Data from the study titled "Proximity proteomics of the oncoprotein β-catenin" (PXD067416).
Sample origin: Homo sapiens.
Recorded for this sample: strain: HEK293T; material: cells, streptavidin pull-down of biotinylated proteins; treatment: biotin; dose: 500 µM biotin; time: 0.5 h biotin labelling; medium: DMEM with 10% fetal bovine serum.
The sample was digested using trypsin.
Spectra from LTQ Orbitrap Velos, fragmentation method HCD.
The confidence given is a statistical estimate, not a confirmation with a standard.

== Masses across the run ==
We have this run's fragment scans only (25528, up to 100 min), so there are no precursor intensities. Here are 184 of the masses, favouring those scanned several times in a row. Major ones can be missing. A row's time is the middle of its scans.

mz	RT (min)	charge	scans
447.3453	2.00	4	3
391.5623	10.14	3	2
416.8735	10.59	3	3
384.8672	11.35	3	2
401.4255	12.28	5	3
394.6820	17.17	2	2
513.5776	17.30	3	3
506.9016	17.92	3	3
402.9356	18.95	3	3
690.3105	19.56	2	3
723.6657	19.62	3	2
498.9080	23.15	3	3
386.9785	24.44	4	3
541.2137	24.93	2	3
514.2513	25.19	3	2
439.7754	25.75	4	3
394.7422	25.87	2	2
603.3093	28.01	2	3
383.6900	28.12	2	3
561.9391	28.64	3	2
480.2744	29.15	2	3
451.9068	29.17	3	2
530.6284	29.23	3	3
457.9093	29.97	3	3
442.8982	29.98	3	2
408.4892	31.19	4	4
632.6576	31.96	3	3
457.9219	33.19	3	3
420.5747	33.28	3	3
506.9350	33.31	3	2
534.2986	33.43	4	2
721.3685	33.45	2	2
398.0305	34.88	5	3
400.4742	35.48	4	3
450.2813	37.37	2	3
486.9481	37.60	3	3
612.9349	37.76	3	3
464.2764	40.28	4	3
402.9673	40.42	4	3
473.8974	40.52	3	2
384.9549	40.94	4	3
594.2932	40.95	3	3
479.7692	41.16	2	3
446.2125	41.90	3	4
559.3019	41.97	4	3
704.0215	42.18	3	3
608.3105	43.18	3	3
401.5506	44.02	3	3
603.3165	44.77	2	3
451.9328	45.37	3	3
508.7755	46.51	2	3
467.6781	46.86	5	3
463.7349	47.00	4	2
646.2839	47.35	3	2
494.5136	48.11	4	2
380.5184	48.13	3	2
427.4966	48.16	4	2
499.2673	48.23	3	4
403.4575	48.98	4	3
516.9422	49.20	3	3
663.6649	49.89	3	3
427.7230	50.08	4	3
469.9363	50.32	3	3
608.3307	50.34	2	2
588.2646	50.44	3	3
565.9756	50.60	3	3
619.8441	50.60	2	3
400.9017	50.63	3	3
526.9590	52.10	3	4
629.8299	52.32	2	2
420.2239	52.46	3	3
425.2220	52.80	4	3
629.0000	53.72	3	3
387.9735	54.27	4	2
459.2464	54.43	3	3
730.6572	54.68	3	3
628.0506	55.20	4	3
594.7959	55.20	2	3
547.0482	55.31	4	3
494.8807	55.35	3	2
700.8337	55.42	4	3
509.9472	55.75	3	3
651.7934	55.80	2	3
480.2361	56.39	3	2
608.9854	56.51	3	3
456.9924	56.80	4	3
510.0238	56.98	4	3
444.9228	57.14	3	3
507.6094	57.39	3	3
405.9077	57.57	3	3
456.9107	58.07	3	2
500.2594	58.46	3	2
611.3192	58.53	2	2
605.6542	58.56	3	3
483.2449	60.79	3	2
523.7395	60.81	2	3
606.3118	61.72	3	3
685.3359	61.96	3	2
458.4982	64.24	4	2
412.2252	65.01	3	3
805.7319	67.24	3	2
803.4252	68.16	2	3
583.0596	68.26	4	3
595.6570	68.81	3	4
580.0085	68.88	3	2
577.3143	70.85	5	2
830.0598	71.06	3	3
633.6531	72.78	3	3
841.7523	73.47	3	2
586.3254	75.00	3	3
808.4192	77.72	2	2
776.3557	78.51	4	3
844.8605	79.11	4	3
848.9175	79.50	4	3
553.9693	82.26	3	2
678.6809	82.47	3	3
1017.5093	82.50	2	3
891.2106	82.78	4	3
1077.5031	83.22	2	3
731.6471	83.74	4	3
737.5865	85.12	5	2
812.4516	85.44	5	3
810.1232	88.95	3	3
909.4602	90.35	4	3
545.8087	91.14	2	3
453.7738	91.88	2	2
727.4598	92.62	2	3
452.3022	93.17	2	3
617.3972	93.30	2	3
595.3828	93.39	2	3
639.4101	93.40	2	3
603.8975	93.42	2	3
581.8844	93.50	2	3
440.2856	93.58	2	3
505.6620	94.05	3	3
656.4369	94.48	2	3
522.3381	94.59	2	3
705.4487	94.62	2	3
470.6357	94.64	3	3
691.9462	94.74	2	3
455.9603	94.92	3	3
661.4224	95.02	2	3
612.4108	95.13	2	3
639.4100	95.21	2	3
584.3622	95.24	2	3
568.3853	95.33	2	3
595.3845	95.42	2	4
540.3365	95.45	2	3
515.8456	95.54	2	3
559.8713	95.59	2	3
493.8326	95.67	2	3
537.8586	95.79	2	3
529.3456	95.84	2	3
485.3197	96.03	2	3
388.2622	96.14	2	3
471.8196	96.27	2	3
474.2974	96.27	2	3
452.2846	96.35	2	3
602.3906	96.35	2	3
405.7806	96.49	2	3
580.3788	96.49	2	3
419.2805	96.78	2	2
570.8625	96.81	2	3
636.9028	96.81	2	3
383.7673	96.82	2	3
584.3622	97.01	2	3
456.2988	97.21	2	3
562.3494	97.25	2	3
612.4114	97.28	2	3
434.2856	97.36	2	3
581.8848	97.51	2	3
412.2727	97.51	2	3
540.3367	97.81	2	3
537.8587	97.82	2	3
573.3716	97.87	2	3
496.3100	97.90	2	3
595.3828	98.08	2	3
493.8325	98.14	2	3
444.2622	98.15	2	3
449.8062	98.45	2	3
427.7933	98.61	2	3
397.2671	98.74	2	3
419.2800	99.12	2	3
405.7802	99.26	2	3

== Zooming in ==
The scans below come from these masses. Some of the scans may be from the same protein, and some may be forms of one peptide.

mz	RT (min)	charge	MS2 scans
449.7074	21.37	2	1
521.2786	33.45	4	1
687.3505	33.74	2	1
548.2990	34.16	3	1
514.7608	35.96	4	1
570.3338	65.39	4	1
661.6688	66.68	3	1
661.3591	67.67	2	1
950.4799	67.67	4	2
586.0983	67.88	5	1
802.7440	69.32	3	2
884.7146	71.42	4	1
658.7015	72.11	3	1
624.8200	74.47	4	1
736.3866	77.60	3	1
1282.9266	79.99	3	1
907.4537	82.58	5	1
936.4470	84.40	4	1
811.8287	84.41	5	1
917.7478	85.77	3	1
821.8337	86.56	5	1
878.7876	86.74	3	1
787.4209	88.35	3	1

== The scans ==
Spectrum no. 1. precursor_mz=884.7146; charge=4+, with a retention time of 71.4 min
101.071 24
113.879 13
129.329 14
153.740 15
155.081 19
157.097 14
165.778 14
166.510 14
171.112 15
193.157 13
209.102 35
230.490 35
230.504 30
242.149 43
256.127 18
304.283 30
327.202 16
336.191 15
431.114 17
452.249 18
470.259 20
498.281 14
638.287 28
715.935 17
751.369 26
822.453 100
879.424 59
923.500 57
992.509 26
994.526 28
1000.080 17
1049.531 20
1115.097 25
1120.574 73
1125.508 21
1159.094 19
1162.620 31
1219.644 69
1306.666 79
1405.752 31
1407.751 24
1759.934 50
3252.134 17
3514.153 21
Possible peptides:
  AHSSPASLQLGAVSPGTLTPTGVVSGPAATPTAQHLR with an M+1 precursor (prob. 85%)
Source protein: Transcriptional coactivator YAP1 (YAP1, P46937)
Identified fragments:
101.071 24 Q immonium
113.879 13 ?
129.329 14 ?
153.740 15 ?
155.081 19 int. PG
157.097 14 int. GV
165.778 14 ?
166.510 14 ?
171.112 15 int. LG
193.157 13 ?
209.102 35 b2
230.490 35 ?
230.504 30 ?
242.149 43 int. LQ
256.127 18 int. SPA
304.283 30 ?
327.202 16 ?
336.191 15 ?
431.114 17 ?
452.249 18 ?
470.259 20 int. PGTLT
498.281 14 ?
638.287 28 b7
715.935 17 ?
751.369 26 b8
822.453 100 y7
879.424 59 b9
923.500 57 y8
992.509 26 b10
994.526 28 ?
1000.080 17 ?
1049.531 20 b11
1115.097 25 b24(2+)
1120.574 73 b12
1125.508 21 ?
1159.094 19 ?
1162.620 31 y11
1219.644 69 b13
1306.666 79 b14
1405.752 31 y14
1407.751 24 ?
1759.934 50 y18
3252.134 17 ?
3514.153 21 ?

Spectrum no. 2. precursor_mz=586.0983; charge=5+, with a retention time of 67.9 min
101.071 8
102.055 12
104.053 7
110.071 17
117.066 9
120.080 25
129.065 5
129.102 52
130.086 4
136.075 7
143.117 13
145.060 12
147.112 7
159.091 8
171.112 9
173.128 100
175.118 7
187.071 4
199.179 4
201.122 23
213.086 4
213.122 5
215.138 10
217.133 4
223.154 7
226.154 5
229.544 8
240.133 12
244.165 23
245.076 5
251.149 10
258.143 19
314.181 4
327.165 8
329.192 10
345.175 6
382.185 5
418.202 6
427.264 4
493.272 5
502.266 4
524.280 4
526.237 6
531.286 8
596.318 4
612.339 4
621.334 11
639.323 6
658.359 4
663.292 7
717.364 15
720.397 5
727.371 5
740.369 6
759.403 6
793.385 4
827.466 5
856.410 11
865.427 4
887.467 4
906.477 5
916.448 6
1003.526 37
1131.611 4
Possible peptides:
  SGISLGSPFHLTPDQEEKPFTSNKGPR (prob. 90%)
Source protein: Adenomatous polyposis coli protein (APC, P25054)
Identified fragments:
101.071 8 Q immonium
102.055 12 E immonium
104.053 7 ?
110.071 17 H immonium
117.066 9 a2
120.080 25 F immonium
129.065 5 ?
129.102 52 ?
130.086 4 ?
136.075 7 ?
143.117 13 ?
145.060 12 b2
147.112 7 ?
159.091 8 ?
171.112 9 ?
173.128 100 ?
175.118 7 y1
187.071 4 ?
199.179 4 ?
201.122 23 ?
213.086 4 ?
213.122 5 ?
215.138 10 ?
217.133 4 ?
223.154 7 ?
226.154 5 ?
229.544 8 ?
240.133 12 b3-H2O
244.165 23 ?
245.076 5 ?
251.149 10 ?
258.143 19 b3
314.181 4 ?
327.165 8 b4-H2O
329.192 10 y3
345.175 6 b4
382.185 5 int. PFH
418.202 6 ?
427.264 4 ?
493.272 5 ?
502.266 4 y9(2+)
524.280 4 ?
526.237 6 ?
531.286 8 ?
596.318 4 int. PFHLT
612.339 4 ?
621.334 11 ?
639.323 6 ?
658.359 4 y6
663.292 7 ?
717.364 15 ?
720.397 5 ?
727.371 5 ?
740.369 6 ?
759.403 6 y7
793.385 4 ?
827.466 5 ?
856.410 11 ?
865.427 4 y15(2+)
887.467 4 ?
906.477 5 y8
916.448 6 ?
1003.526 37 y9
1131.611 4 y10
Likely co-fragmented peptide: HIEIQVLGDKHGNALWLNER (4+, m/z 586.31): b2 251.149, y3 418.202, b4 493.272, y4 531.286, b5 621.334, y5 717.364, b6 720.397

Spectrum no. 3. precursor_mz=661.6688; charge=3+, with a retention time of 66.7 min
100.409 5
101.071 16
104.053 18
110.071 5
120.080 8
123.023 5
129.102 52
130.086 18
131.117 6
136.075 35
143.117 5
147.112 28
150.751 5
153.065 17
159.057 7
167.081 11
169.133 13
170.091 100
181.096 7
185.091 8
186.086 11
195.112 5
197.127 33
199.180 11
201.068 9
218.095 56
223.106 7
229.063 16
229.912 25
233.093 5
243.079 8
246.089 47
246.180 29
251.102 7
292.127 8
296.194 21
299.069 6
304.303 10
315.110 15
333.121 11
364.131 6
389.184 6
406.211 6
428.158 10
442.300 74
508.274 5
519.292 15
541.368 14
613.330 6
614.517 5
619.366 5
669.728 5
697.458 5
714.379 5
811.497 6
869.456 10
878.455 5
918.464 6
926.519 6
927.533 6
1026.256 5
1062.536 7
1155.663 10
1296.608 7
Possible peptides:
  NMSYQGFTKDNGVVPVVK (prob. 99%)
Source protein: Leucine--tRNA ligase, cytoplasmic (LARS1, Q9P2J5)
Identified fragments:
100.409 5 ?
101.071 16 Q immonium
104.053 18 M immonium
110.071 5 ?
120.080 8 F immonium
123.023 5 ?
129.102 52 y1-H2O
130.086 18 y1-NH3
131.117 6 ?
136.075 35 Y immonium
143.117 5 ?
147.112 28 y1
150.751 5 ?
153.065 17 ?
159.057 7 ?
167.081 11 ?
169.133 13 int. VP-CO
170.091 100 ?
181.096 7 ?
185.091 8 ?
186.086 11 int. QG
195.112 5 ?
197.127 33 int. VP
199.180 11 ?
201.068 9 ?
218.095 56 a2
223.106 7 int. SY-CO
229.063 16 b2-NH3
229.912 25 ?
233.093 5 int. SY-H2O
243.079 8 ?
246.089 47 b2
246.180 29 y2
251.102 7 int. SY
292.127 8 int. YQ
296.194 21 int. VVP
299.069 6 ?
304.303 10 ?
315.110 15 b3-H2O
333.121 11 b3
364.131 6 ?
389.184 6 ?
406.211 6 ?
428.158 10 ?
442.300 74 y4
508.274 5 ?
519.292 15 ?
541.368 14 y5
613.330 6 ?
614.517 5 ?
619.366 5 ?
669.728 5 ?
697.458 5 y7
714.379 5 ?
811.497 6 y8
869.456 10 y16(2+)
878.455 5 ?
918.464 6 ?
926.519 6 y9
927.533 6 y9+i
1026.256 5 ?
1062.536 7 ?
1155.663 10 y11
1296.608 7 ?

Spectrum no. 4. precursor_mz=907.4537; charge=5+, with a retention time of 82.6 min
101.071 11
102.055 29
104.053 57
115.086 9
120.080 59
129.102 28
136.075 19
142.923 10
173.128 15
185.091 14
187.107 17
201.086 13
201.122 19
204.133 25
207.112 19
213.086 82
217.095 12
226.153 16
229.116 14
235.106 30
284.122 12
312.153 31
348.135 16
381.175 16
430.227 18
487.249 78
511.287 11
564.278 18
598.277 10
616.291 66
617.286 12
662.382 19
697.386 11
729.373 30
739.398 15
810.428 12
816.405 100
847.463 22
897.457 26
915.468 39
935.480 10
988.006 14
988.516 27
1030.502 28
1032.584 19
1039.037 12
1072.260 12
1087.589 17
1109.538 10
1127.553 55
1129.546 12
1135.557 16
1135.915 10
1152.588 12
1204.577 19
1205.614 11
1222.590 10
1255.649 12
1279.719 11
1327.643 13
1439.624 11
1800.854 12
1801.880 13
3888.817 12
Possible peptides: unidentified

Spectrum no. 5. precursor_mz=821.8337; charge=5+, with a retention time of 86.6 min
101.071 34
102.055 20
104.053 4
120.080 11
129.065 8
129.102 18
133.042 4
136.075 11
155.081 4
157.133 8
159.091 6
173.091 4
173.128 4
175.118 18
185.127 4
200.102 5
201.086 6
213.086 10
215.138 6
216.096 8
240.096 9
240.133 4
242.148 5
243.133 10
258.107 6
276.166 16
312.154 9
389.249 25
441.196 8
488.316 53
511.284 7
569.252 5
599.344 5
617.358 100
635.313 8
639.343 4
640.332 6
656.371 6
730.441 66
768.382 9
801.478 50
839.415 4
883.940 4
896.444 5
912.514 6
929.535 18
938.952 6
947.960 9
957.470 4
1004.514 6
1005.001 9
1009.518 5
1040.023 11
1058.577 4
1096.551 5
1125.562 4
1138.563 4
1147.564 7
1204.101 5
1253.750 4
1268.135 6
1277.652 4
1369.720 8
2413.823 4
Possible peptides:
  EAETLREQLSSANHSLQLASQIQKAPDVEQAIEVLTR with an M+2 precursor (prob. 98%)
Source protein: Homeobox protein cut-like 1 (CUX1, P39880)
Identified fragments:
101.071 34 Q immonium
102.055 20 a1
104.053 4 ?
120.080 11 ?
129.065 8 ?
129.102 18 ?
133.042 4 ?
136.075 11 ?
155.081 4 ?
157.133 8 int. LA-CO
159.091 6 ?
173.091 4 a2
173.128 4 ?
175.118 18 y1
185.127 4 int. LA
200.102 5 int. QA
201.086 6 b2
213.086 10 int. PD
215.138 6 int. TL
216.096 8 int. SQ
240.096 9 int. EQ-H2O
240.133 4 ?
242.148 5 int. QL
243.133 10 int. IE
258.107 6 int. EQ
276.166 16 y2
312.154 9 int. PDV
389.249 25 y3
441.196 8 int. PDVE
488.316 53 y4
511.284 7 ?
569.252 5 int. PDVEQ
599.344 5 y5-H2O
617.358 100 y5
635.313 8 ?
639.343 4 ?
640.332 6 ?
656.371 6 ?
730.441 66 y6
768.382 9 ?
801.478 50 y7
839.415 4 ?
883.940 4 b16(2+)
896.444 5 ?
912.514 6 y8-NH3
929.535 18 y8
938.952 6 b17-H2O(2+)
947.960 9 b17(2+)
957.470 4 ?
1004.514 6 ?
1005.001 9 ?
1009.518 5 ?
1040.023 11 b19(2+)
1058.577 4 y9
1096.551 5 ?
1125.562 4 ?
1138.563 4 b21-H2O(2+)
1147.564 7 b21(2+)
1204.101 5 b22(2+)
1253.750 4 ?
1268.135 6 b23(2+)
1277.652 4 ?
1369.720 8 y12
2413.823 4 ?

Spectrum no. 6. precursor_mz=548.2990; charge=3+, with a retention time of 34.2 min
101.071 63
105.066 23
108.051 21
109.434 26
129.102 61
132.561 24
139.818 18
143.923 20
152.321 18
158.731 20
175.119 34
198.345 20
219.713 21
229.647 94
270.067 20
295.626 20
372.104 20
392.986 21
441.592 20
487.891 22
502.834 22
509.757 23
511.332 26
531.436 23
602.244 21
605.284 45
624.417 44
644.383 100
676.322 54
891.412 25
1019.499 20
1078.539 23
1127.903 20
Possible peptides:
  IRQLLQSQATEAER (prob. 90%)
Source protein: Adenomatous polyposis coli protein (APC, P25054)
Identified fragments:
101.071 63 Q immonium
105.066 23 ?
108.051 21 ?
109.434 26 ?
129.102 61 ?
132.561 24 ?
139.818 18 ?
143.923 20 ?
152.321 18 ?
158.731 20 ?
175.119 34 y1
198.345 20 ?
219.713 21 ?
229.647 94 ?
270.067 20 ?
295.626 20 ?
372.104 20 ?
392.986 21 ?
441.592 20 ?
487.891 22 ?
502.834 22 ?
509.757 23 ?
511.332 26 b4
531.436 23 ?
602.244 21 ?
605.284 45 y5
624.417 44 b5
644.383 100 ?
676.322 54 y6
891.412 25 y8
1019.499 20 ?
1078.539 23 ?
1127.903 20 ?

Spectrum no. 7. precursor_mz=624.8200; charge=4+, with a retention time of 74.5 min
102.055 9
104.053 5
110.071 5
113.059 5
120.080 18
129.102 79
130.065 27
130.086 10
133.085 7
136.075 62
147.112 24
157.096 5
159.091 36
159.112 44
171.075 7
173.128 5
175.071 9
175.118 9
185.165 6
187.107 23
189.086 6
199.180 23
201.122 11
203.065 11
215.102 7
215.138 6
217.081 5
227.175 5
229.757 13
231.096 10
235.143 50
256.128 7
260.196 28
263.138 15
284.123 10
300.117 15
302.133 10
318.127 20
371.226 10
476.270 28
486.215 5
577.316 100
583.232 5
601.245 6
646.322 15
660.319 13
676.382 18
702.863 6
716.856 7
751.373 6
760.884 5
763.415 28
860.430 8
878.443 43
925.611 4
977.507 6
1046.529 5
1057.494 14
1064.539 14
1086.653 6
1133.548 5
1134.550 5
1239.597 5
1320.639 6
Possible peptides:
  YVKLEDRDNWISVDSVTSEIK (prob. 99%)
Source protein: Desmoglein-2 (DSG2, Q14126)
Identified fragments:
102.055 9 E immonium
104.053 5 ?
110.071 5 ?
113.059 5 ?
120.080 18 ?
129.102 79 y1-H2O
130.065 27 ?
130.086 10 y1-NH3
133.085 7 ?
136.075 62 Y immonium
147.112 24 y1
157.096 5 ?
159.091 36 W immonium
159.112 44 int. SV-CO
171.075 7 int. TS-H2O
173.128 5 int. IS-CO
175.071 9 int. DS-CO
175.118 9 ?
185.165 6 ?
187.107 23 int. SV
189.086 6 int. TS
199.180 23 ?
201.122 11 int. IS
203.065 11 int. DS
215.102 7 int. VD
215.138 6 ?
217.081 5 int. SE
227.175 5 ?
229.757 13 ?
231.096 10 ?
235.143 50 a2
256.128 7 ?
260.196 28 y2
263.138 15 b2
284.123 10 int. SVD-H2O
300.117 15 int. TSE-H2O
302.133 10 int. SVD
318.127 20 int. TSE
371.226 10 y3-H2O
476.270 28 y4
486.215 5 ?
577.316 100 y5
583.232 5 ?
601.245 6 ?
646.322 15 ?
660.319 13 b10(2+)
676.382 18 y6
702.863 6 ?
716.856 7 b11(2+)
751.373 6 b12-H2O(2+)
760.884 5 ?
763.415 28 y7
860.430 8 y8-H2O
878.443 43 y8
925.611 4 ?
977.507 6 y9
1046.529 5 y10-H2O
1057.494 14 ?
1064.539 14 y10
1086.653 6 ?
1133.548 5 b9
1134.550 5 b9+i
1239.597 5 ?
1320.639 6 ?

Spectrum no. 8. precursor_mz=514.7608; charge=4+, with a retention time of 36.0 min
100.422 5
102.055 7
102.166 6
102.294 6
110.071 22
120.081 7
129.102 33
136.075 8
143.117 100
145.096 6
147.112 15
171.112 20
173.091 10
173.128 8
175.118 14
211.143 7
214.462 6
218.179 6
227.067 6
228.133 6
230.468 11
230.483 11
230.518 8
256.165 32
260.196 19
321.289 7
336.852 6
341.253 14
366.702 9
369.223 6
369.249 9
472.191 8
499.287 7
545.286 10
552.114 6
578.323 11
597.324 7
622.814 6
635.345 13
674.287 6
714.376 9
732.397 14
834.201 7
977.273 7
Possible peptides:
  GIGLGNYHPATENPGTSSKR (prob. 90%)
Source protein: Adenomatous polyposis coli protein (APC, P25054)
Identified fragments:
100.422 5 ?
102.055 7 E immonium
102.166 6 ?
102.294 6 ?
110.071 22 H immonium
120.081 7 ?
129.102 33 ?
136.075 8 Y immonium
143.117 100 a2
145.096 6 int. AT-CO
147.112 15 ?
171.112 20 b2
173.091 10 int. AT
173.128 8 ?
175.118 14 y1
211.143 7 ?
214.462 6 ?
218.179 6 ?
227.067 6 ?
228.133 6 b3
230.468 11 ?
230.483 11 ?
230.518 8 ?
256.165 32 ?
260.196 19 ?
321.289 7 ?
336.852 6 ?
341.253 14 ?
366.702 9 y7(2+)
369.223 6 ?
369.249 9 ?
472.191 8 int. GNYH
499.287 7 ?
545.286 10 ?
552.114 6 ?
578.323 11 y5
597.324 7 ?
622.814 6 y12(2+)
635.345 13 y6
674.287 6 ?
714.376 9 ?
732.397 14 y7
834.201 7 ?
977.273 7 ?

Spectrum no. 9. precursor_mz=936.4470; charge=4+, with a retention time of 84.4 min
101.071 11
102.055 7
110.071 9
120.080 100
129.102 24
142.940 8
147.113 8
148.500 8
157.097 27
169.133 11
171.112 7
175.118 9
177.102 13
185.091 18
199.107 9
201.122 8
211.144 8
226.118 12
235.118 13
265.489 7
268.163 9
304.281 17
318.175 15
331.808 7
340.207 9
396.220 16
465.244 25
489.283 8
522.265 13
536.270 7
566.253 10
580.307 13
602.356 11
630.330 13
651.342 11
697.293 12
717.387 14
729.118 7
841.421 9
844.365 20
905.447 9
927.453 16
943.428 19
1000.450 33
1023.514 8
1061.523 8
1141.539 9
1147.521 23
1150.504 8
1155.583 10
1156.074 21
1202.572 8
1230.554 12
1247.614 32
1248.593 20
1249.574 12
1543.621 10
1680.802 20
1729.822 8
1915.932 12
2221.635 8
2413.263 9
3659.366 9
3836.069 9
Possible peptides:
  TPTHEMFVGFTPSPVAQPHPSAGLNVDFESVFGNK with an M+1 precursor (prob. 70%)
  TPTHEMFVGFTPSPVAQPHPSAGLN(+0.98)VDFESVFGNK (prob. 10%)
The 1 Da shift has two readings: isotope or deamidation.
Source protein: Phosphatidylinositol-binding clathrin assembly protein (PICALM, Q13492)
Identified fragments for the leading candidate:
101.071 11 Q immonium
102.055 7 E immonium
110.071 9 H immonium
120.080 100 F immonium
129.102 24 y1-H2O
142.940 8 ?
147.113 8 y1
148.500 8 ?
157.097 27 int. VG
169.133 11 ?
171.112 7 a2
175.118 9 ?
177.102 13 ?
185.091 18 int. PS
199.107 9 b2
201.122 8 ?
211.144 8 ?
226.118 12 int. QP
235.118 13 int. PH
265.489 7 ?
268.163 9 int. PVA
304.281 17 ?
318.175 15 y3
331.808 7 ?
340.207 9 ?
396.220 16 int. PVAQ
465.244 25 y4
489.283 8 ?
522.265 13 ?
536.270 7 ?
566.253 10 b5
580.307 13 int. PSPVAQ
602.356 11 ?
630.330 13 int. PVAQPH
651.342 11 y6
697.293 12 b6
717.387 14 ?
729.118 7 ?
841.421 9 ?
844.365 20 b7
905.447 9 ?
927.453 16 y8
943.428 19 b8
1000.450 33 b9
1023.514 8 ?
1061.523 8 ?
1141.539 9 y10
1147.521 23 b10
1150.504 8 ?
1155.583 10 y22(2+)
1156.074 21 y22(2+)+i
1202.572 8 ?
1230.554 12 b11-H2O
1247.614 32 y24(2+)
1248.593 20 ?
1249.574 12 ?
1543.621 10 ?
1680.802 20 y16
1729.822 8 ?
1915.932 12 ?
2221.635 8 ?
2413.263 9 ?
3659.366 9 ?
3836.069 9 ?

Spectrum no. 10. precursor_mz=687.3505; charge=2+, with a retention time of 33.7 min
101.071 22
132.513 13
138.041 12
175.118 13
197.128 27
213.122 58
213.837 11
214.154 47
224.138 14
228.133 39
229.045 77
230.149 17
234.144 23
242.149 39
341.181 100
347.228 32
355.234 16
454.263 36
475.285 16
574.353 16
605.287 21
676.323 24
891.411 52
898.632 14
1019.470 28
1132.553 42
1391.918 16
Relative to scan 6, this peptide measures about 269.19 Da lighter. Shared peaks include that scan's y1, y5, y6 and y8. Moved by the same mass: scan 6's b4 to 242.149 (b2 here), b5 to 355.234 (b3 here).
Possible peptides:
  QLLQSQATEAER (prob. 99%)
Source protein: Adenomatous polyposis coli protein (APC, P25054)
Identified fragments:
101.071 22 a1
132.513 13 ?
138.041 12 ?
175.118 13 y1
197.128 27 ?
213.122 58 ?
213.837 11 ?
214.154 47 a2
224.138 14 b2-H2O
228.133 39 ?
229.045 77 ?
230.149 17 ?
234.144 23 ?
242.149 39 b2
341.181 100 ?
347.228 32 ?
355.234 16 b3
454.263 36 ?
475.285 16 ?
574.353 16 ?
605.287 21 y5
676.323 24 y6
891.411 52 y8
898.632 14 ?
1019.470 28 y9
1132.553 42 y10
1391.918 16 ?

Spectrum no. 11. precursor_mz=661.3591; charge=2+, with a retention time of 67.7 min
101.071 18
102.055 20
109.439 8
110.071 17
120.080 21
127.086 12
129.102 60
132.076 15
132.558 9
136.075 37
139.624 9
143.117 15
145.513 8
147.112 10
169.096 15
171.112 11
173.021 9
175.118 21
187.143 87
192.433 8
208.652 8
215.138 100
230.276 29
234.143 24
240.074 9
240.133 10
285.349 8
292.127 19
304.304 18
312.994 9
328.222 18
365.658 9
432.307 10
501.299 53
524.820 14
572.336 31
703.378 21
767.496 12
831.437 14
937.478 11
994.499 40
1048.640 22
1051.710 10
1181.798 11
Possible peptides:
  TLIYQMAPAVSK (prob. 99%)
Source protein: Adenomatous polyposis coli protein (APC, P25054)
Identified fragments:
101.071 18 Q immonium
102.055 20 ?
109.439 8 ?
110.071 17 ?
120.080 21 ?
127.086 12 ?
129.102 60 y1-H2O
132.076 15 ?
132.558 9 ?
136.075 37 Y immonium
139.624 9 ?
143.117 15 int. AV-CO
145.513 8 ?
147.112 10 y1
169.096 15 int. AP
171.112 11 int. AV
173.021 9 ?
175.118 21 ?
187.143 87 a2
192.433 8 ?
208.652 8 ?
215.138 100 b2
230.276 29 ?
234.143 24 y2
240.074 9 ?
240.133 10 int. APA
285.349 8 ?
292.127 19 int. YQ
304.304 18 ?
312.994 9 ?
328.222 18 b3
365.658 9 ?
432.307 10 ?
501.299 53 y5
524.820 14 ?
572.336 31 y6
703.378 21 y7
767.496 12 ?
831.437 14 y8
937.478 11 ?
994.499 40 y9
1048.640 22 ?
1051.710 10 ?
1181.798 11 ?

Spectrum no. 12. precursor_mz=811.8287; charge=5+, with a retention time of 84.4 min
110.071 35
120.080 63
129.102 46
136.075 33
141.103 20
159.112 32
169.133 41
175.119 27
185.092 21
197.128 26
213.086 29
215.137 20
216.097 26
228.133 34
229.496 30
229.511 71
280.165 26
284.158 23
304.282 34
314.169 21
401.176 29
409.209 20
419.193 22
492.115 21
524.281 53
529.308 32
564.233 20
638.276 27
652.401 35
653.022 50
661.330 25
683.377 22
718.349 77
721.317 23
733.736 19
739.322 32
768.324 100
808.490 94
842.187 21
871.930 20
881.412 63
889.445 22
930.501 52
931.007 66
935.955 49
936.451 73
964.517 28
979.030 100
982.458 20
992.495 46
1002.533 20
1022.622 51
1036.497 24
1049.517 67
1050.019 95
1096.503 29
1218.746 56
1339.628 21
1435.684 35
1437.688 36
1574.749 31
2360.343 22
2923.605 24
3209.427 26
Possible peptides:
  REDYFGITNLVEHPAQLNPPVDNDTPVTLGVYLTKK with an M+1 precursor (prob. 85%)
  REDYFGITNLVEHPAQLN(+0.98)PPVDNDTPVTLGVYLTKK (prob. 5%)
The 1 Da shift has two readings: isotope or deamidation.
Source protein: U4/U6 small nuclear ribonucleoprotein Prp3 (PRPF3, O43395)
Identified fragments for the leading candidate:
110.071 35 H immonium
120.080 63 F immonium
129.102 46 y1-H2O
136.075 33 Y immonium
141.103 20 ?
159.112 32 ?
169.133 41 int. PV-CO
175.119 27 ?
185.092 21 ?
197.128 26 int. PV
213.086 29 ?
215.137 20 int. IT
216.097 26 int. TN
228.133 34 int. NL
229.496 30 ?
229.511 71 ?
280.165 26 ?
284.158 23 ?
304.282 34 ?
314.169 21 ?
401.176 29 b3
409.209 20 int. PPVD
419.193 22 ?
492.115 21 ?
524.281 53 int. PAQLN
529.308 32 ?
564.233 20 b4
638.276 27 int. PPVDND
652.401 35 y5
653.022 50 y18(3+)
661.330 25 ?
683.377 22 ?
718.349 77 ?
721.317 23 ?
733.736 19 ?
739.322 32 ?
768.324 100 b6
808.490 94 y7
842.187 21 ?
871.930 20 b15(2+)
881.412 63 b7
889.445 22 ?
930.501 52 y17(2+)
931.007 66 y17(2+)+i
935.955 49 b16(2+)
936.451 73 b16(2+)+i
964.517 28 ?
979.030 100 y18(2+)
982.458 20 b8
992.495 46 b17(2+)
1002.533 20 ?
1022.622 51 y9
1036.497 24 ?
1049.517 67 b18(2+)
1050.019 95 b18(2+)+i
1096.503 29 b9
1218.746 56 y11
1339.628 21 ?
1435.684 35 ?
1437.688 36 b12
1574.749 31 b13
2360.343 22 ?
2923.605 24 ?
3209.427 26 ?

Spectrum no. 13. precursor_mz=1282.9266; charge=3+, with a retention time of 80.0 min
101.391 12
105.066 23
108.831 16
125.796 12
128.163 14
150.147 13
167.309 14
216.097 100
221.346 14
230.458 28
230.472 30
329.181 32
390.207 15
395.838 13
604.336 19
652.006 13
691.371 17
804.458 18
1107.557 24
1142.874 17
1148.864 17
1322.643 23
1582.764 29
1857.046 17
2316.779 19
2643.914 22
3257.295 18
Possible peptides:
  SQLQGPSSSEYWKEWPSAESPYSQSSELSLTGASR (prob. 90%)
Source protein: Homeobox protein cut-like 1 (CUX1, P39880)
Identified fragments:
101.391 12 ?
105.066 23 ?
108.831 16 ?
125.796 12 ?
128.163 14 ?
150.147 13 ?
167.309 14 ?
216.097 100 b2
221.346 14 ?
230.458 28 ?
230.472 30 ?
329.181 32 b3
390.207 15 y4
395.838 13 ?
604.336 19 y6
652.006 13 ?
691.371 17 y7
804.458 18 y8
1107.557 24 y11
1142.874 17 ?
1148.864 17 ?
1322.643 23 y13
1582.764 29 y15
1857.046 17 ?
2316.779 19 ?
2643.914 22 ?
3257.295 18 ?

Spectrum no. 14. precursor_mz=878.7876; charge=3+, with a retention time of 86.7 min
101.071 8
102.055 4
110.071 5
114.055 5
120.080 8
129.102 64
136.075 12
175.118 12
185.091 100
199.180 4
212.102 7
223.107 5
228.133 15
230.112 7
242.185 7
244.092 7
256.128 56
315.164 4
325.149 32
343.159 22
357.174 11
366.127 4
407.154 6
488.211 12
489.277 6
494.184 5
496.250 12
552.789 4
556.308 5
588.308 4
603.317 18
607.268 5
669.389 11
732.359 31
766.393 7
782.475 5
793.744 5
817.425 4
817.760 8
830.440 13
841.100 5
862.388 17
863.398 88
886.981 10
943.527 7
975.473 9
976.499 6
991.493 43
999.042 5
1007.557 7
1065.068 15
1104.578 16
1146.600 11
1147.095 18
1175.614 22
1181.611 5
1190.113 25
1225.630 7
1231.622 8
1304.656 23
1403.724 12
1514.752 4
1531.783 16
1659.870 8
Possible peptides:
  (+42.01)-AAASYDQLLKQVEALKMENSNLR (prob. 99%)
Source protein: Adenomatous polyposis coli protein (APC, P25054)
Identified fragments:
101.071 8 Q immonium
102.055 4 E immonium
110.071 5 ?
114.055 5 b1
120.080 8 ?
129.102 64 ?
136.075 12 Y immonium
175.118 12 y1
185.091 100 b2
199.180 4 ?
212.102 7 int. AAS-H2O
223.107 5 ?
228.133 15 a3
230.112 7 int. AAS
242.185 7 int. LK
244.092 7 int. DQ
256.128 56 b3
315.164 4 a4
325.149 32 b4-H2O
343.159 22 b4
357.174 11 int. DQL
366.127 4 int. SYD
407.154 6 int. YDQ
488.211 12 b5-H2O
489.277 6 y4
494.184 5 int. SYDQ
496.250 12 y8(2+)
552.789 4 y9(2+)
556.308 5 ?
588.308 4 y10(2+)
603.317 18 y5
607.268 5 ?
669.389 11 ?
732.359 31 y6
766.393 7 y13(2+)
782.475 5 ?
793.744 5 y20(3+)
817.425 4 y21(3+)
817.760 8 y21(3+)+i
830.440 13 y14(2+)
841.100 5 y22(3+)
862.388 17 b8
863.398 88 y7
886.981 10 y15(2+)
943.527 7 y16(2+)
975.473 9 b9
976.499 6 ?
991.493 43 y8
999.042 5 y17-NH3(2+)
1007.557 7 y17(2+)
1065.068 15 y18(2+)
1104.578 16 y9
1146.600 11 y19(2+)
1147.095 18 y19(2+)+i
1175.614 22 y10
1181.611 5 y20-NH3(2+)
1190.113 25 y20(2+)
1225.630 7 y21(2+)
1231.622 8 b11
1304.656 23 y11
1403.724 12 y12
1514.752 4 y13-NH3
1531.783 16 y13
1659.870 8 y14

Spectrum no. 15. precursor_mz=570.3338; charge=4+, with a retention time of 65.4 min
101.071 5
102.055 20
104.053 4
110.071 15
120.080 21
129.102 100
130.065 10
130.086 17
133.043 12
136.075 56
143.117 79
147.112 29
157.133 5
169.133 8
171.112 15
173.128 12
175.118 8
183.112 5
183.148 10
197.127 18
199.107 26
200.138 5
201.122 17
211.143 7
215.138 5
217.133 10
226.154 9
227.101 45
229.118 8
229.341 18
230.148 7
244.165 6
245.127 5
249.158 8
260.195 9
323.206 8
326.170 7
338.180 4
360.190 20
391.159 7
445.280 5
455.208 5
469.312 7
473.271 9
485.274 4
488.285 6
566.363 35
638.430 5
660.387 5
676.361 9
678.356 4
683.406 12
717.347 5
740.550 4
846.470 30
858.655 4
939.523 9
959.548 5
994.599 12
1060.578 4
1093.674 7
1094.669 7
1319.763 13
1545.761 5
Possible peptides:
  GISTKPVYIPEVELNHKLIK (prob. 90%)
Source protein: E3 ubiquitin/ISG15 ligase TRIM25 (TRIM25, Q14258)
Identified fragments:
101.071 5 ?
102.055 20 E immonium
104.053 4 ?
110.071 15 H immonium
120.080 21 ?
129.102 100 y1-H2O
130.065 10 ?
130.086 17 y1-NH3
133.043 12 ?
136.075 56 Y immonium
143.117 79 a2
147.112 29 y1
157.133 5 ?
169.133 8 ?
171.112 15 b2
173.128 12 ?
175.118 8 ?
183.112 5 ?
183.148 10 ?
197.127 18 ?
199.107 26 ?
200.138 5 ?
201.122 17 ?
211.143 7 ?
215.138 5 ?
217.133 10 ?
226.154 9 ?
227.101 45 ?
229.118 8 ?
229.341 18 ?
230.148 7 a3
244.165 6 ?
245.127 5 ?
249.158 8 ?
260.195 9 y2
323.206 8 ?
326.170 7 int. PEV
338.180 4 ?
360.190 20 int. PVY
391.159 7 ?
445.280 5 ?
455.208 5 int. PEVE
469.312 7 ?
473.271 9 int. PVYI
485.274 4 ?
488.285 6 int. KPVY
566.363 35 ?
638.430 5 y5
660.387 5 y11(2+)
676.361 9 ?
678.356 4 ?
683.406 12 b7
717.347 5 ?
740.550 4 ?
846.470 30 b8
858.655 4 ?
939.523 9 ?
959.548 5 b9
994.599 12 y8
1060.578 4 ?
1093.674 7 y9
1094.669 7 y9+i
1319.763 13 y11
1545.761 5 ?

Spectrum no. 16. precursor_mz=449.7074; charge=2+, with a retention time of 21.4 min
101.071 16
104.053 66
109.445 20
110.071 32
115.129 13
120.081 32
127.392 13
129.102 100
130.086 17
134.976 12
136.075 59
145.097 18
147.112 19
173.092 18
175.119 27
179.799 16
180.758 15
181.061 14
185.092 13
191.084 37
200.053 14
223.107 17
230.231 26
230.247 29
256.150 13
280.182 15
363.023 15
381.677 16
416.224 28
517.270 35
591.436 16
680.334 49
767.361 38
Possible peptides:
  MSYTSPGR (prob. 99%)
Source protein: Adenomatous polyposis coli protein (APC, P25054)
Identified fragments:
101.071 16 ?
104.053 66 M immonium
109.445 20 ?
110.071 32 ?
115.129 13 ?
120.081 32 ?
127.392 13 ?
129.102 100 ?
130.086 17 ?
134.976 12 ?
136.075 59 Y immonium
145.097 18 ?
147.112 19 ?
173.092 18 ?
175.119 27 y1
179.799 16 ?
180.758 15 ?
181.061 14 ?
185.092 13 ?
191.084 37 a2
200.053 14 ?
223.107 17 ?
230.231 26 ?
230.247 29 ?
256.150 13 ?
280.182 15 ?
363.023 15 ?
381.677 16 ?
416.224 28 y4
517.270 35 y5
591.436 16 ?
680.334 49 y6
767.361 38 y7

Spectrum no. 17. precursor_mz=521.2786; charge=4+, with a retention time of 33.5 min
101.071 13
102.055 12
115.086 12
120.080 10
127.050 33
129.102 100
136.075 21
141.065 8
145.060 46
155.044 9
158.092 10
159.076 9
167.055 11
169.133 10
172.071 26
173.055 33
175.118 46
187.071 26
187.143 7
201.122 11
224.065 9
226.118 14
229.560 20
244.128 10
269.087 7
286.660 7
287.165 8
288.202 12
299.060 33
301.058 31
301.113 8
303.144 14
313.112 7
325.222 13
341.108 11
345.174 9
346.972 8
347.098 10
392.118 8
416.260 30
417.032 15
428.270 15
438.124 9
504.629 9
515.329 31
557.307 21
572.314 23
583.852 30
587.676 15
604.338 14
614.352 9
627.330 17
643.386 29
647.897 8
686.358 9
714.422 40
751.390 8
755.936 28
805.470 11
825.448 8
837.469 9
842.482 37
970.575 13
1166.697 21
Possible peptides:
  DGNGEVTDKPVKQAQVQIR (prob. 99%)
Source protein: Desmoglein-2 (DSG2, Q14126)
Identified fragments:
101.071 13 Q immonium
102.055 12 E immonium
115.086 12 ?
120.080 10 ?
127.050 33 ?
129.102 100 ?
136.075 21 ?
141.065 8 ?
145.060 46 a2
155.044 9 b2-H2O
158.092 10 y1-NH3
159.076 9 ?
167.055 11 ?
169.133 10 ?
172.071 26 ?
173.055 33 b2
175.118 46 y1
187.071 26 ?
187.143 7 ?
201.122 11 ?
224.065 9 ?
226.118 14 ?
229.560 20 ?
244.128 10 ?
269.087 7 b3-H2O
286.660 7 ?
287.165 8 ?
288.202 12 y2
299.060 33 ?
301.058 31 ?
301.113 8 int. NGE
303.144 14 ?
313.112 7 ?
325.222 13 int. KPV
341.108 11 ?
345.174 9 int. TDK
346.972 8 ?
347.098 10 ?
392.118 8 ?
416.260 30 y3
417.032 15 ?
428.270 15 ?
438.124 9 ?
504.629 9 ?
515.329 31 y4
557.307 21 ?
572.314 23 ?
583.852 30 y10(2+)
587.676 15 ?
604.338 14 ?
614.352 9 ?
627.330 17 ?
643.386 29 y5
647.897 8 y11(2+)
686.358 9 ?
714.422 40 y6
751.390 8 ?
755.936 28 y13(2+)
805.470 11 y14(2+)
825.448 8 y7-NH3
837.469 9 ?
842.482 37 y7
970.575 13 y8
1166.697 21 y10

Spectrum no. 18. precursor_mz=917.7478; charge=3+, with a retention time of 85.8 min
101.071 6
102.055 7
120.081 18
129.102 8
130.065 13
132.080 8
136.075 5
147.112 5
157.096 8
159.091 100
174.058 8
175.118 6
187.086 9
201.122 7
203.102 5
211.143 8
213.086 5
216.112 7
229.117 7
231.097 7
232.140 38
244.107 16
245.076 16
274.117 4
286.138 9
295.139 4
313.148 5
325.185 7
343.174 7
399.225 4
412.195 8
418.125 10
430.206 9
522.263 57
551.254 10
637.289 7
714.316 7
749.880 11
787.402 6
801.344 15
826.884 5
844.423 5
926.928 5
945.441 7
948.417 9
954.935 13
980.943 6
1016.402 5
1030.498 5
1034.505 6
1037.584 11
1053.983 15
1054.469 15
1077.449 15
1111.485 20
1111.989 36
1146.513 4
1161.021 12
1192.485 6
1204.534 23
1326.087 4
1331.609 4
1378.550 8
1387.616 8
Possible peptides:
  VGWSVDFSRPQLGEDEFSYGFDGR with an M+1 precursor (prob. 90%)
Source protein: Heterogeneous nuclear ribonucleoprotein U-like protein 2 (HNRNPUL2, Q1KMD3)
Identified fragments:
101.071 6 Q immonium
102.055 7 E immonium
120.081 18 F immonium
129.102 8 a2
130.065 13 ?
132.080 8 ?
136.075 5 Y immonium
147.112 5 ?
157.096 8 b2
159.091 100 W immonium
174.058 8 ?
175.118 6 y1
187.086 9 ?
201.122 7 ?
203.102 5 ?
211.143 8 ?
213.086 5 ?
216.112 7 int. GW-CO
229.117 7 ?
231.097 7 ?
232.140 38 y2
244.107 16 int. GW
245.076 16 int. ED
274.117 4 int. WS
286.138 9 ?
295.139 4 ?
313.148 5 ?
325.185 7 ?
343.174 7 b3
399.225 4 ?
412.195 8 b4-H2O
418.125 10 ?
430.206 9 b4
522.263 57 ?
551.254 10 y5
637.289 7 ?
714.316 7 y6
749.880 11 ?
787.402 6 ?
801.344 15 y7
826.884 5 ?
844.423 5 ?
926.928 5 ?
945.441 7 ?
948.417 9 y8
954.935 13 ?
980.943 6 ?
1016.402 5 ?
1030.498 5 ?
1034.505 6 b9
1037.584 11 ?
1053.983 15 y18(2+)
1054.469 15 y18(2+)+i
1077.449 15 y9
1111.485 20 y19(2+)
1111.989 36 y19(2+)+i
1146.513 4 ?
1161.021 12 y20(2+)
1192.485 6 y10
1204.534 23 y21(2+)
1326.087 4 y23(2+)
1331.609 4 ?
1378.550 8 y12
1387.616 8 ?

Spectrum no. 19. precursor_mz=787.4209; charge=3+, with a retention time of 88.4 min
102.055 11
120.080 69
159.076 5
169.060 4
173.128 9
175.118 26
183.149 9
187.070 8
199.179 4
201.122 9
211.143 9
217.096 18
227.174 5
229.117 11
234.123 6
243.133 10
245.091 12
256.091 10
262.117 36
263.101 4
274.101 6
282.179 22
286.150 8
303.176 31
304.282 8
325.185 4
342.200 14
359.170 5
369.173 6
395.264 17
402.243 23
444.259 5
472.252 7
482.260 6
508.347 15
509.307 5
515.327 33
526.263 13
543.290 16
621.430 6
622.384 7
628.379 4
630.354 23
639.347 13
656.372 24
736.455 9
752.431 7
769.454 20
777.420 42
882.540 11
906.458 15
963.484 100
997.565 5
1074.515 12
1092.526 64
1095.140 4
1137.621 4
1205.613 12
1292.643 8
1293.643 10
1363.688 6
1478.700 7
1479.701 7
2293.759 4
Possible peptides:
  FNPLALLLDASLEGEFDLVQR (prob. 99%)
Source protein: Apoptosis-stimulating of p53 protein 1 (PPP1R13B, Q96KQ4)
Identified fragments:
102.055 11 E immonium
120.080 69 F immonium
159.076 5 int. AS
169.060 4 ?
173.128 9 int. SL-CO
175.118 26 y1
183.149 9 int. PL-CO
187.070 8 int. DA
199.179 4 int. LL-CO
201.122 9 int. SL
211.143 9 int. PL
217.096 18 ?
227.174 5 int. LL
229.117 11 int. LD
234.123 6 a2
243.133 10 int. LE
245.091 12 b2-NH3
256.091 10 int. DAS-H2O
262.117 36 b2
263.101 4 int. FD
274.101 6 int. DAS
282.179 22 int. PLA
286.150 8 y2-NH3
303.176 31 y2
304.282 8 ?
325.185 4 int. NPL
342.200 14 int. LLD
359.170 5 b3
369.173 6 ?
395.264 17 int. PLAL
402.243 23 y3
444.259 5 a4
472.252 7 b4
482.260 6 ?
508.347 15 int. PLALL
509.307 5 ?
515.327 33 y4
526.263 13 b5-NH3
543.290 16 b5
621.430 6 int. PLALLL
622.384 7 ?
628.379 4 a6
630.354 23 y5
639.347 13 b6-NH3
656.372 24 b6
736.455 9 ?
752.431 7 b7-NH3
769.454 20 b7
777.420 42 y6
882.540 11 b8
906.458 15 y7
963.484 100 y8
997.565 5 b9
1074.515 12 y9-H2O
1092.526 64 y9
1095.140 4 ?
1137.621 4 b11-H2O
1205.613 12 y10
1292.643 8 y11
1293.643 10 y11+i
1363.688 6 y12
1478.700 7 y13
1479.701 7 y13+i
2293.759 4 ?

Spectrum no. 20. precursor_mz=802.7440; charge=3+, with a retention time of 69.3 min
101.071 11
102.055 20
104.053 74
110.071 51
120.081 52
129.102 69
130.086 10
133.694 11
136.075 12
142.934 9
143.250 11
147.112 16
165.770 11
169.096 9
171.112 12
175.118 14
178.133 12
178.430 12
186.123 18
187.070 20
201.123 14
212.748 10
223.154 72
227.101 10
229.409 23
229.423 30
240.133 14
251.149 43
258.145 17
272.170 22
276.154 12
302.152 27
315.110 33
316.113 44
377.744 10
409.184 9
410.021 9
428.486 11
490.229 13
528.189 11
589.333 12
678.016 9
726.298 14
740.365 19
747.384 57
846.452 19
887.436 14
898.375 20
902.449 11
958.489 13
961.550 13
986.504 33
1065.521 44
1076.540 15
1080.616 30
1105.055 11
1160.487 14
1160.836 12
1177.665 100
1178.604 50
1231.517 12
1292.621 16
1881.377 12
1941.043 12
Possible peptides:
  HIIDNFFVKDTTEVPSSTVEK (prob. 99%)
Source protein: Transcription intermediary factor 1-alpha (TRIM24, O15164)
Identified fragments:
101.071 11 ?
102.055 20 E immonium
104.053 74 ?
110.071 51 H immonium
120.081 52 F immonium
129.102 69 y1-H2O
130.086 10 y1-NH3
133.694 11 ?
136.075 12 ?
142.934 9 ?
143.250 11 ?
147.112 16 y1
165.770 11 ?
169.096 9 ?
171.112 12 ?
175.118 14 ?
178.133 12 ?
178.430 12 ?
186.123 18 ?
187.070 20 ?
201.123 14 ?
212.748 10 ?
223.154 72 a2
227.101 10 ?
229.409 23 ?
229.423 30 ?
240.133 14 b4(2+)
251.149 43 b2
258.145 17 y2-H2O
272.170 22 ?
276.154 12 y2
302.152 27 ?
315.110 33 ?
316.113 44 ?
377.744 10 ?
409.184 9 int. NFF
410.021 9 ?
428.486 11 ?
490.229 13 int. IDNF
528.189 11 ?
589.333 12 ?
678.016 9 ?
726.298 14 ?
740.365 19 b6
747.384 57 y7
846.452 19 y8
887.436 14 b7
898.375 20 ?
902.449 11 ?
958.489 13 ?
961.550 13 ?
986.504 33 b8
1065.521 44 ?
1076.540 15 y10
1080.616 30 ?
1105.055 11 ?
1160.487 14 ?
1160.836 12 ?
1177.665 100 ?
1178.604 50 ?
1231.517 12 ?
1292.621 16 y12
1881.377 12 ?
1941.043 12 ?

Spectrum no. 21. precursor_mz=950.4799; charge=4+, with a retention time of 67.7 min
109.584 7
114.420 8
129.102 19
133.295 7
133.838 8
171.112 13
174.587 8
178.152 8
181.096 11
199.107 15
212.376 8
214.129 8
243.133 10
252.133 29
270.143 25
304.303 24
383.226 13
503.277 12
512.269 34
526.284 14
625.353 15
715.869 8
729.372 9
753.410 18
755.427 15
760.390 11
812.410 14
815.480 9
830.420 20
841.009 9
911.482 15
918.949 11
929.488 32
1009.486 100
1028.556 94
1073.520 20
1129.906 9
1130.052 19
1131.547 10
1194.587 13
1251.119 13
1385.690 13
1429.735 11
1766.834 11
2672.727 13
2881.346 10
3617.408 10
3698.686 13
Possible peptides:
  SSVKTPETVVPTALELQPSTSTDRPVTSEPTSQATR with an M+1 precursor (prob. 90%)
Source protein: Mediator of DNA damage checkpoint protein 1 (MDC1, Q14676)
Identified fragments:
109.584 7 ?
114.420 8 ?
129.102 19 ?
133.295 7 ?
133.838 8 ?
171.112 13 int. TP-CO
174.587 8 ?
178.152 8 ?
181.096 11 int. TP-H2O
199.107 15 int. TP
212.376 8 ?
214.129 8 ?
243.133 10 int. LE
252.133 29 int. PTA-H2O
270.143 25 int. PTA
304.303 24 ?
383.226 13 int. PTAL
503.277 12 b5
512.269 34 int. PTALE
526.284 14 int. PETVV
625.353 15 int. PTALEL
715.869 8 ?
729.372 9 b7
753.410 18 ?
755.427 15 ?
760.390 11 y7
812.410 14 b8-H2O
815.480 9 ?
830.420 20 b8
841.009 9 ?
911.482 15 b9-H2O
918.949 11 ?
929.488 32 b9
1009.486 100 y19(2+)
1028.556 94 b10
1073.520 20 y20(2+)
1129.906 9 ?
1130.052 19 y21(2+)
1131.547 10 ?
1194.587 13 y22(2+)
1251.119 13 y23(2+)
1385.690 13 y26(2+)
1429.735 11 y13
1766.834 11 ?
2672.727 13 ?
2881.346 10 ?
3617.408 10 ?
3698.686 13 ?

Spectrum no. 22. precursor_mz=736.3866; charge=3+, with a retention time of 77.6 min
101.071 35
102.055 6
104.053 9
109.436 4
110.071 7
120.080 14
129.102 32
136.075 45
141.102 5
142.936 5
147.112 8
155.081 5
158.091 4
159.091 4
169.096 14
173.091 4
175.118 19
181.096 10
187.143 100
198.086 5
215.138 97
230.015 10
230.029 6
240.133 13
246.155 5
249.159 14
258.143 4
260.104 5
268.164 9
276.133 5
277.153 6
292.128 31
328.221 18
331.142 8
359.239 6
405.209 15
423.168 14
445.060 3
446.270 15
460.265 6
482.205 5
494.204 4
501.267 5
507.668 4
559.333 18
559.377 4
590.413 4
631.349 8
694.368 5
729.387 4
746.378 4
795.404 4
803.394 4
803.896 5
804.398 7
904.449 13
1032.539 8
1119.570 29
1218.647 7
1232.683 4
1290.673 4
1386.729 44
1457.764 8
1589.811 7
Relative to scan 11, this peptide measures about 885.43 Da heavier. Shared peaks include that scan's b2 and b3. Shifted by that mass: scan 11's y1 to 1032.539 (y8 here), y2 to 1119.570 (y9 here), y5 to 1386.729 (y12 here), y6 to 1457.764 (y13 here).
Possible peptides:
  TLIYQMAPAVSKTEDVWVR (prob. 99%)
Source protein: Adenomatous polyposis coli protein (APC, P25054)
Identified fragments:
101.071 35 Q immonium
102.055 6 E immonium
104.053 9 M immonium
109.436 4 ?
110.071 7 ?
120.080 14 ?
129.102 32 ?
136.075 45 Y immonium
141.102 5 int. AP-CO
142.936 5 ?
147.112 8 ?
155.081 5 ?
158.091 4 y1-NH3
159.091 4 W immonium
169.096 14 int. AP
173.091 4 ?
175.118 19 y1
181.096 10 ?
187.143 100 a2
198.086 5 ?
215.138 97 b2
230.015 10 ?
230.029 6 ?
240.133 13 int. APA
246.155 5 ?
249.159 14 int. IY-CO
258.143 4 int. AVS
260.104 5 int. QM
268.164 9 int. PAV
276.133 5 ?
277.153 6 int. IY
292.128 31 int. YQ
328.221 18 b3
331.142 8 int. QMA
359.239 6 ?
405.209 15 int. IYQ
423.168 14 int. YQM
445.060 3 ?
446.270 15 ?
460.265 6 y3
482.205 5 ?
494.204 4 int. YQMA
501.267 5 ?
507.668 4 ?
559.333 18 y4
559.377 4 ?
590.413 4 ?
631.349 8 ?
694.368 5 b13-NH3(2+)
729.387 4 y13(2+)
746.378 4 ?
795.404 4 ?
803.394 4 y6
803.896 5 ?
804.398 7 b7-NH3
904.449 13 y7
1032.539 8 y8
1119.570 29 y9
1218.647 7 y10
1232.683 4 ?
1290.673 4 ?
1386.729 44 y12
1457.764 8 y13
1589.811 7 ?

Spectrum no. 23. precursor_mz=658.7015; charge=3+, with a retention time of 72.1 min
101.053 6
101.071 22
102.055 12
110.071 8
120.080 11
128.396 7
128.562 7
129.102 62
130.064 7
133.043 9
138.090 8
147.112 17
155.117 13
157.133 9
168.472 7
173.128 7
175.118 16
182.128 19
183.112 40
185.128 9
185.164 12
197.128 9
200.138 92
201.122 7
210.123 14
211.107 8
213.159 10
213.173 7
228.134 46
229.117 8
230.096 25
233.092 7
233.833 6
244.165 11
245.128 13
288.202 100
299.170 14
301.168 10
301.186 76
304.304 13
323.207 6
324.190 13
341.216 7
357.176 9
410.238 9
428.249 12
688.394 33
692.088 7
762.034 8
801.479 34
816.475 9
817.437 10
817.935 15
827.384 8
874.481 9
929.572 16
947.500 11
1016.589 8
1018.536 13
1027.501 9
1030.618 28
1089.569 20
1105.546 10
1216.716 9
Possible peptides:
  QVLSGSGESVTKLTLADLR (prob. 99%)
Source protein: Transcription termination factor 2 (TTF2, Q9UNY4)
Identified fragments:
101.053 6 ?
101.071 22 a1
102.055 12 E immonium
110.071 8 ?
120.080 11 ?
128.396 7 ?
128.562 7 ?
129.102 62 ?
130.064 7 ?
133.043 9 ?
138.090 8 ?
147.112 17 ?
155.117 13 ?
157.133 9 int. LA-CO
168.472 7 ?
173.128 7 int. LS-CO
175.118 16 y1
182.128 19 ?
183.112 40 int. LS-H2O
185.128 9 int. LA
185.164 12 int. VL-CO
197.128 9 ?
200.138 92 a2
201.122 7 int. LS
210.123 14 b2-H2O
211.107 8 b2-NH3
213.159 10 int. VL
213.173 7 ?
228.134 46 b2
229.117 8 int. DL
230.096 25 ?
233.092 7 ?
233.833 6 ?
244.165 11 ?
245.128 13 ?
288.202 100 y2
299.170 14 ?
301.168 10 ?
301.186 76 ?
304.304 13 ?
323.207 6 b3-H2O
324.190 13 b3-NH3
341.216 7 b3
357.176 9 ?
410.238 9 b4-H2O
428.249 12 b4
688.394 33 y6
692.088 7 ?
762.034 8 ?
801.479 34 y7
816.475 9 ?
817.437 10 y16(2+)
817.935 15 y16(2+)+i
827.384 8 b9-H2O
874.481 9 ?
929.572 16 y8
947.500 11 ?
1016.589 8 ?
1018.536 13 ?
1027.501 9 b11-H2O
1030.618 28 y9
1089.569 20 ?
1105.546 10 ?
1216.716 9 y11

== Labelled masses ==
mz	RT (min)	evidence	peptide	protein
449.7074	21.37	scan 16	MSYTSPGR	APC
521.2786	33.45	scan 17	DGNGEVTDKPVKQAQVQIR	DSG2
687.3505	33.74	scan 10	QLLQSQATEAER	APC
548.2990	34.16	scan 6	IRQLLQSQATEAER	APC
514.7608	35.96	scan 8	GIGLGNYHPATENPGTSSKR	APC
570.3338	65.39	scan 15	GISTKPVYIPEVELNHKLIK	TRIM25
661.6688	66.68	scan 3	NMSYQGFTKDNGVVPVVK	LARS1
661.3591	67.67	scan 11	TLIYQMAPAVSK	APC
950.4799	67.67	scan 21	SSVKTPETVVPTALELQPSTSTDRPVTSEPTSQATR with an M+1 precursor	MDC1
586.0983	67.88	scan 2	SGISLGSPFHLTPDQEEKPFTSNKGPR	APC
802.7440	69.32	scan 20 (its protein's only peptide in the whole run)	HIIDNFFVKDTTEVPSSTVEK	TRIM24 (rests on one peptide)
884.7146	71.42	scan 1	AHSSPASLQLGAVSPGTLTPTGVVSGPAATPTAQHLR with an M+1 precursor	YAP1
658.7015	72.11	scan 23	QVLSGSGESVTKLTLADLR	TTF2
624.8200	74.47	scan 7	YVKLEDRDNWISVDSVTSEIK	DSG2
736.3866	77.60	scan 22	TLIYQMAPAVSKTEDVWVR	APC
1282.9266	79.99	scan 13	SQLQGPSSSEYWKEWPSAESPYSQSSELSLTGASR	CUX1
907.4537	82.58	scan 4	unknown	-
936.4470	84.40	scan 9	TPTHEMFVGFTPSPVAQPHPSAGLNVDFESVFGNK with an M+1 precursor (uncertain)	PICALM
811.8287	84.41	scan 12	REDYFGITNLVEHPAQLNPPVDNDTPVTLGVYLTKK with an M+1 precursor	PRPF3
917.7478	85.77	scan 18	VGWSVDFSRPQLGEDEFSYGFDGR with an M+1 precursor	HNRNPUL2
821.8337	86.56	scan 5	EAETLREQLSSANHSLQLASQIQKAPDVEQAIEVLTR with an M+2 precursor	CUX1
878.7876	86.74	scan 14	(+42.01)-AAASYDQLLKQVEALKMENSNLR	APC
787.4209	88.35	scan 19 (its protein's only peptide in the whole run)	FNPLALLLDASLEGEFDLVQR	PPP1R13B (rests on one peptide)

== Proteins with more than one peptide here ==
- Scans 2, 6, 8, 10, 11, 14, 16 and 22: 8 peptides of Adenomatous polyposis coli protein (APC, P25054). These scans cover residues 2-24, 231-244, 857-876, 2140-2166, 2364-2371 and 2642-2660 of its 2843 residues.
- Scans 5 and 13: 2 peptides of Homeobox protein cut-like 1 (CUX1, P39880). These scans cover residues 249-285 and 868-902 of its 1505 residues.
- Scans 7 and 17: 2 peptides of Desmoglein-2 (DSG2, Q14126). These scans cover residues 243-261 and 428-448 of its 1118 residues.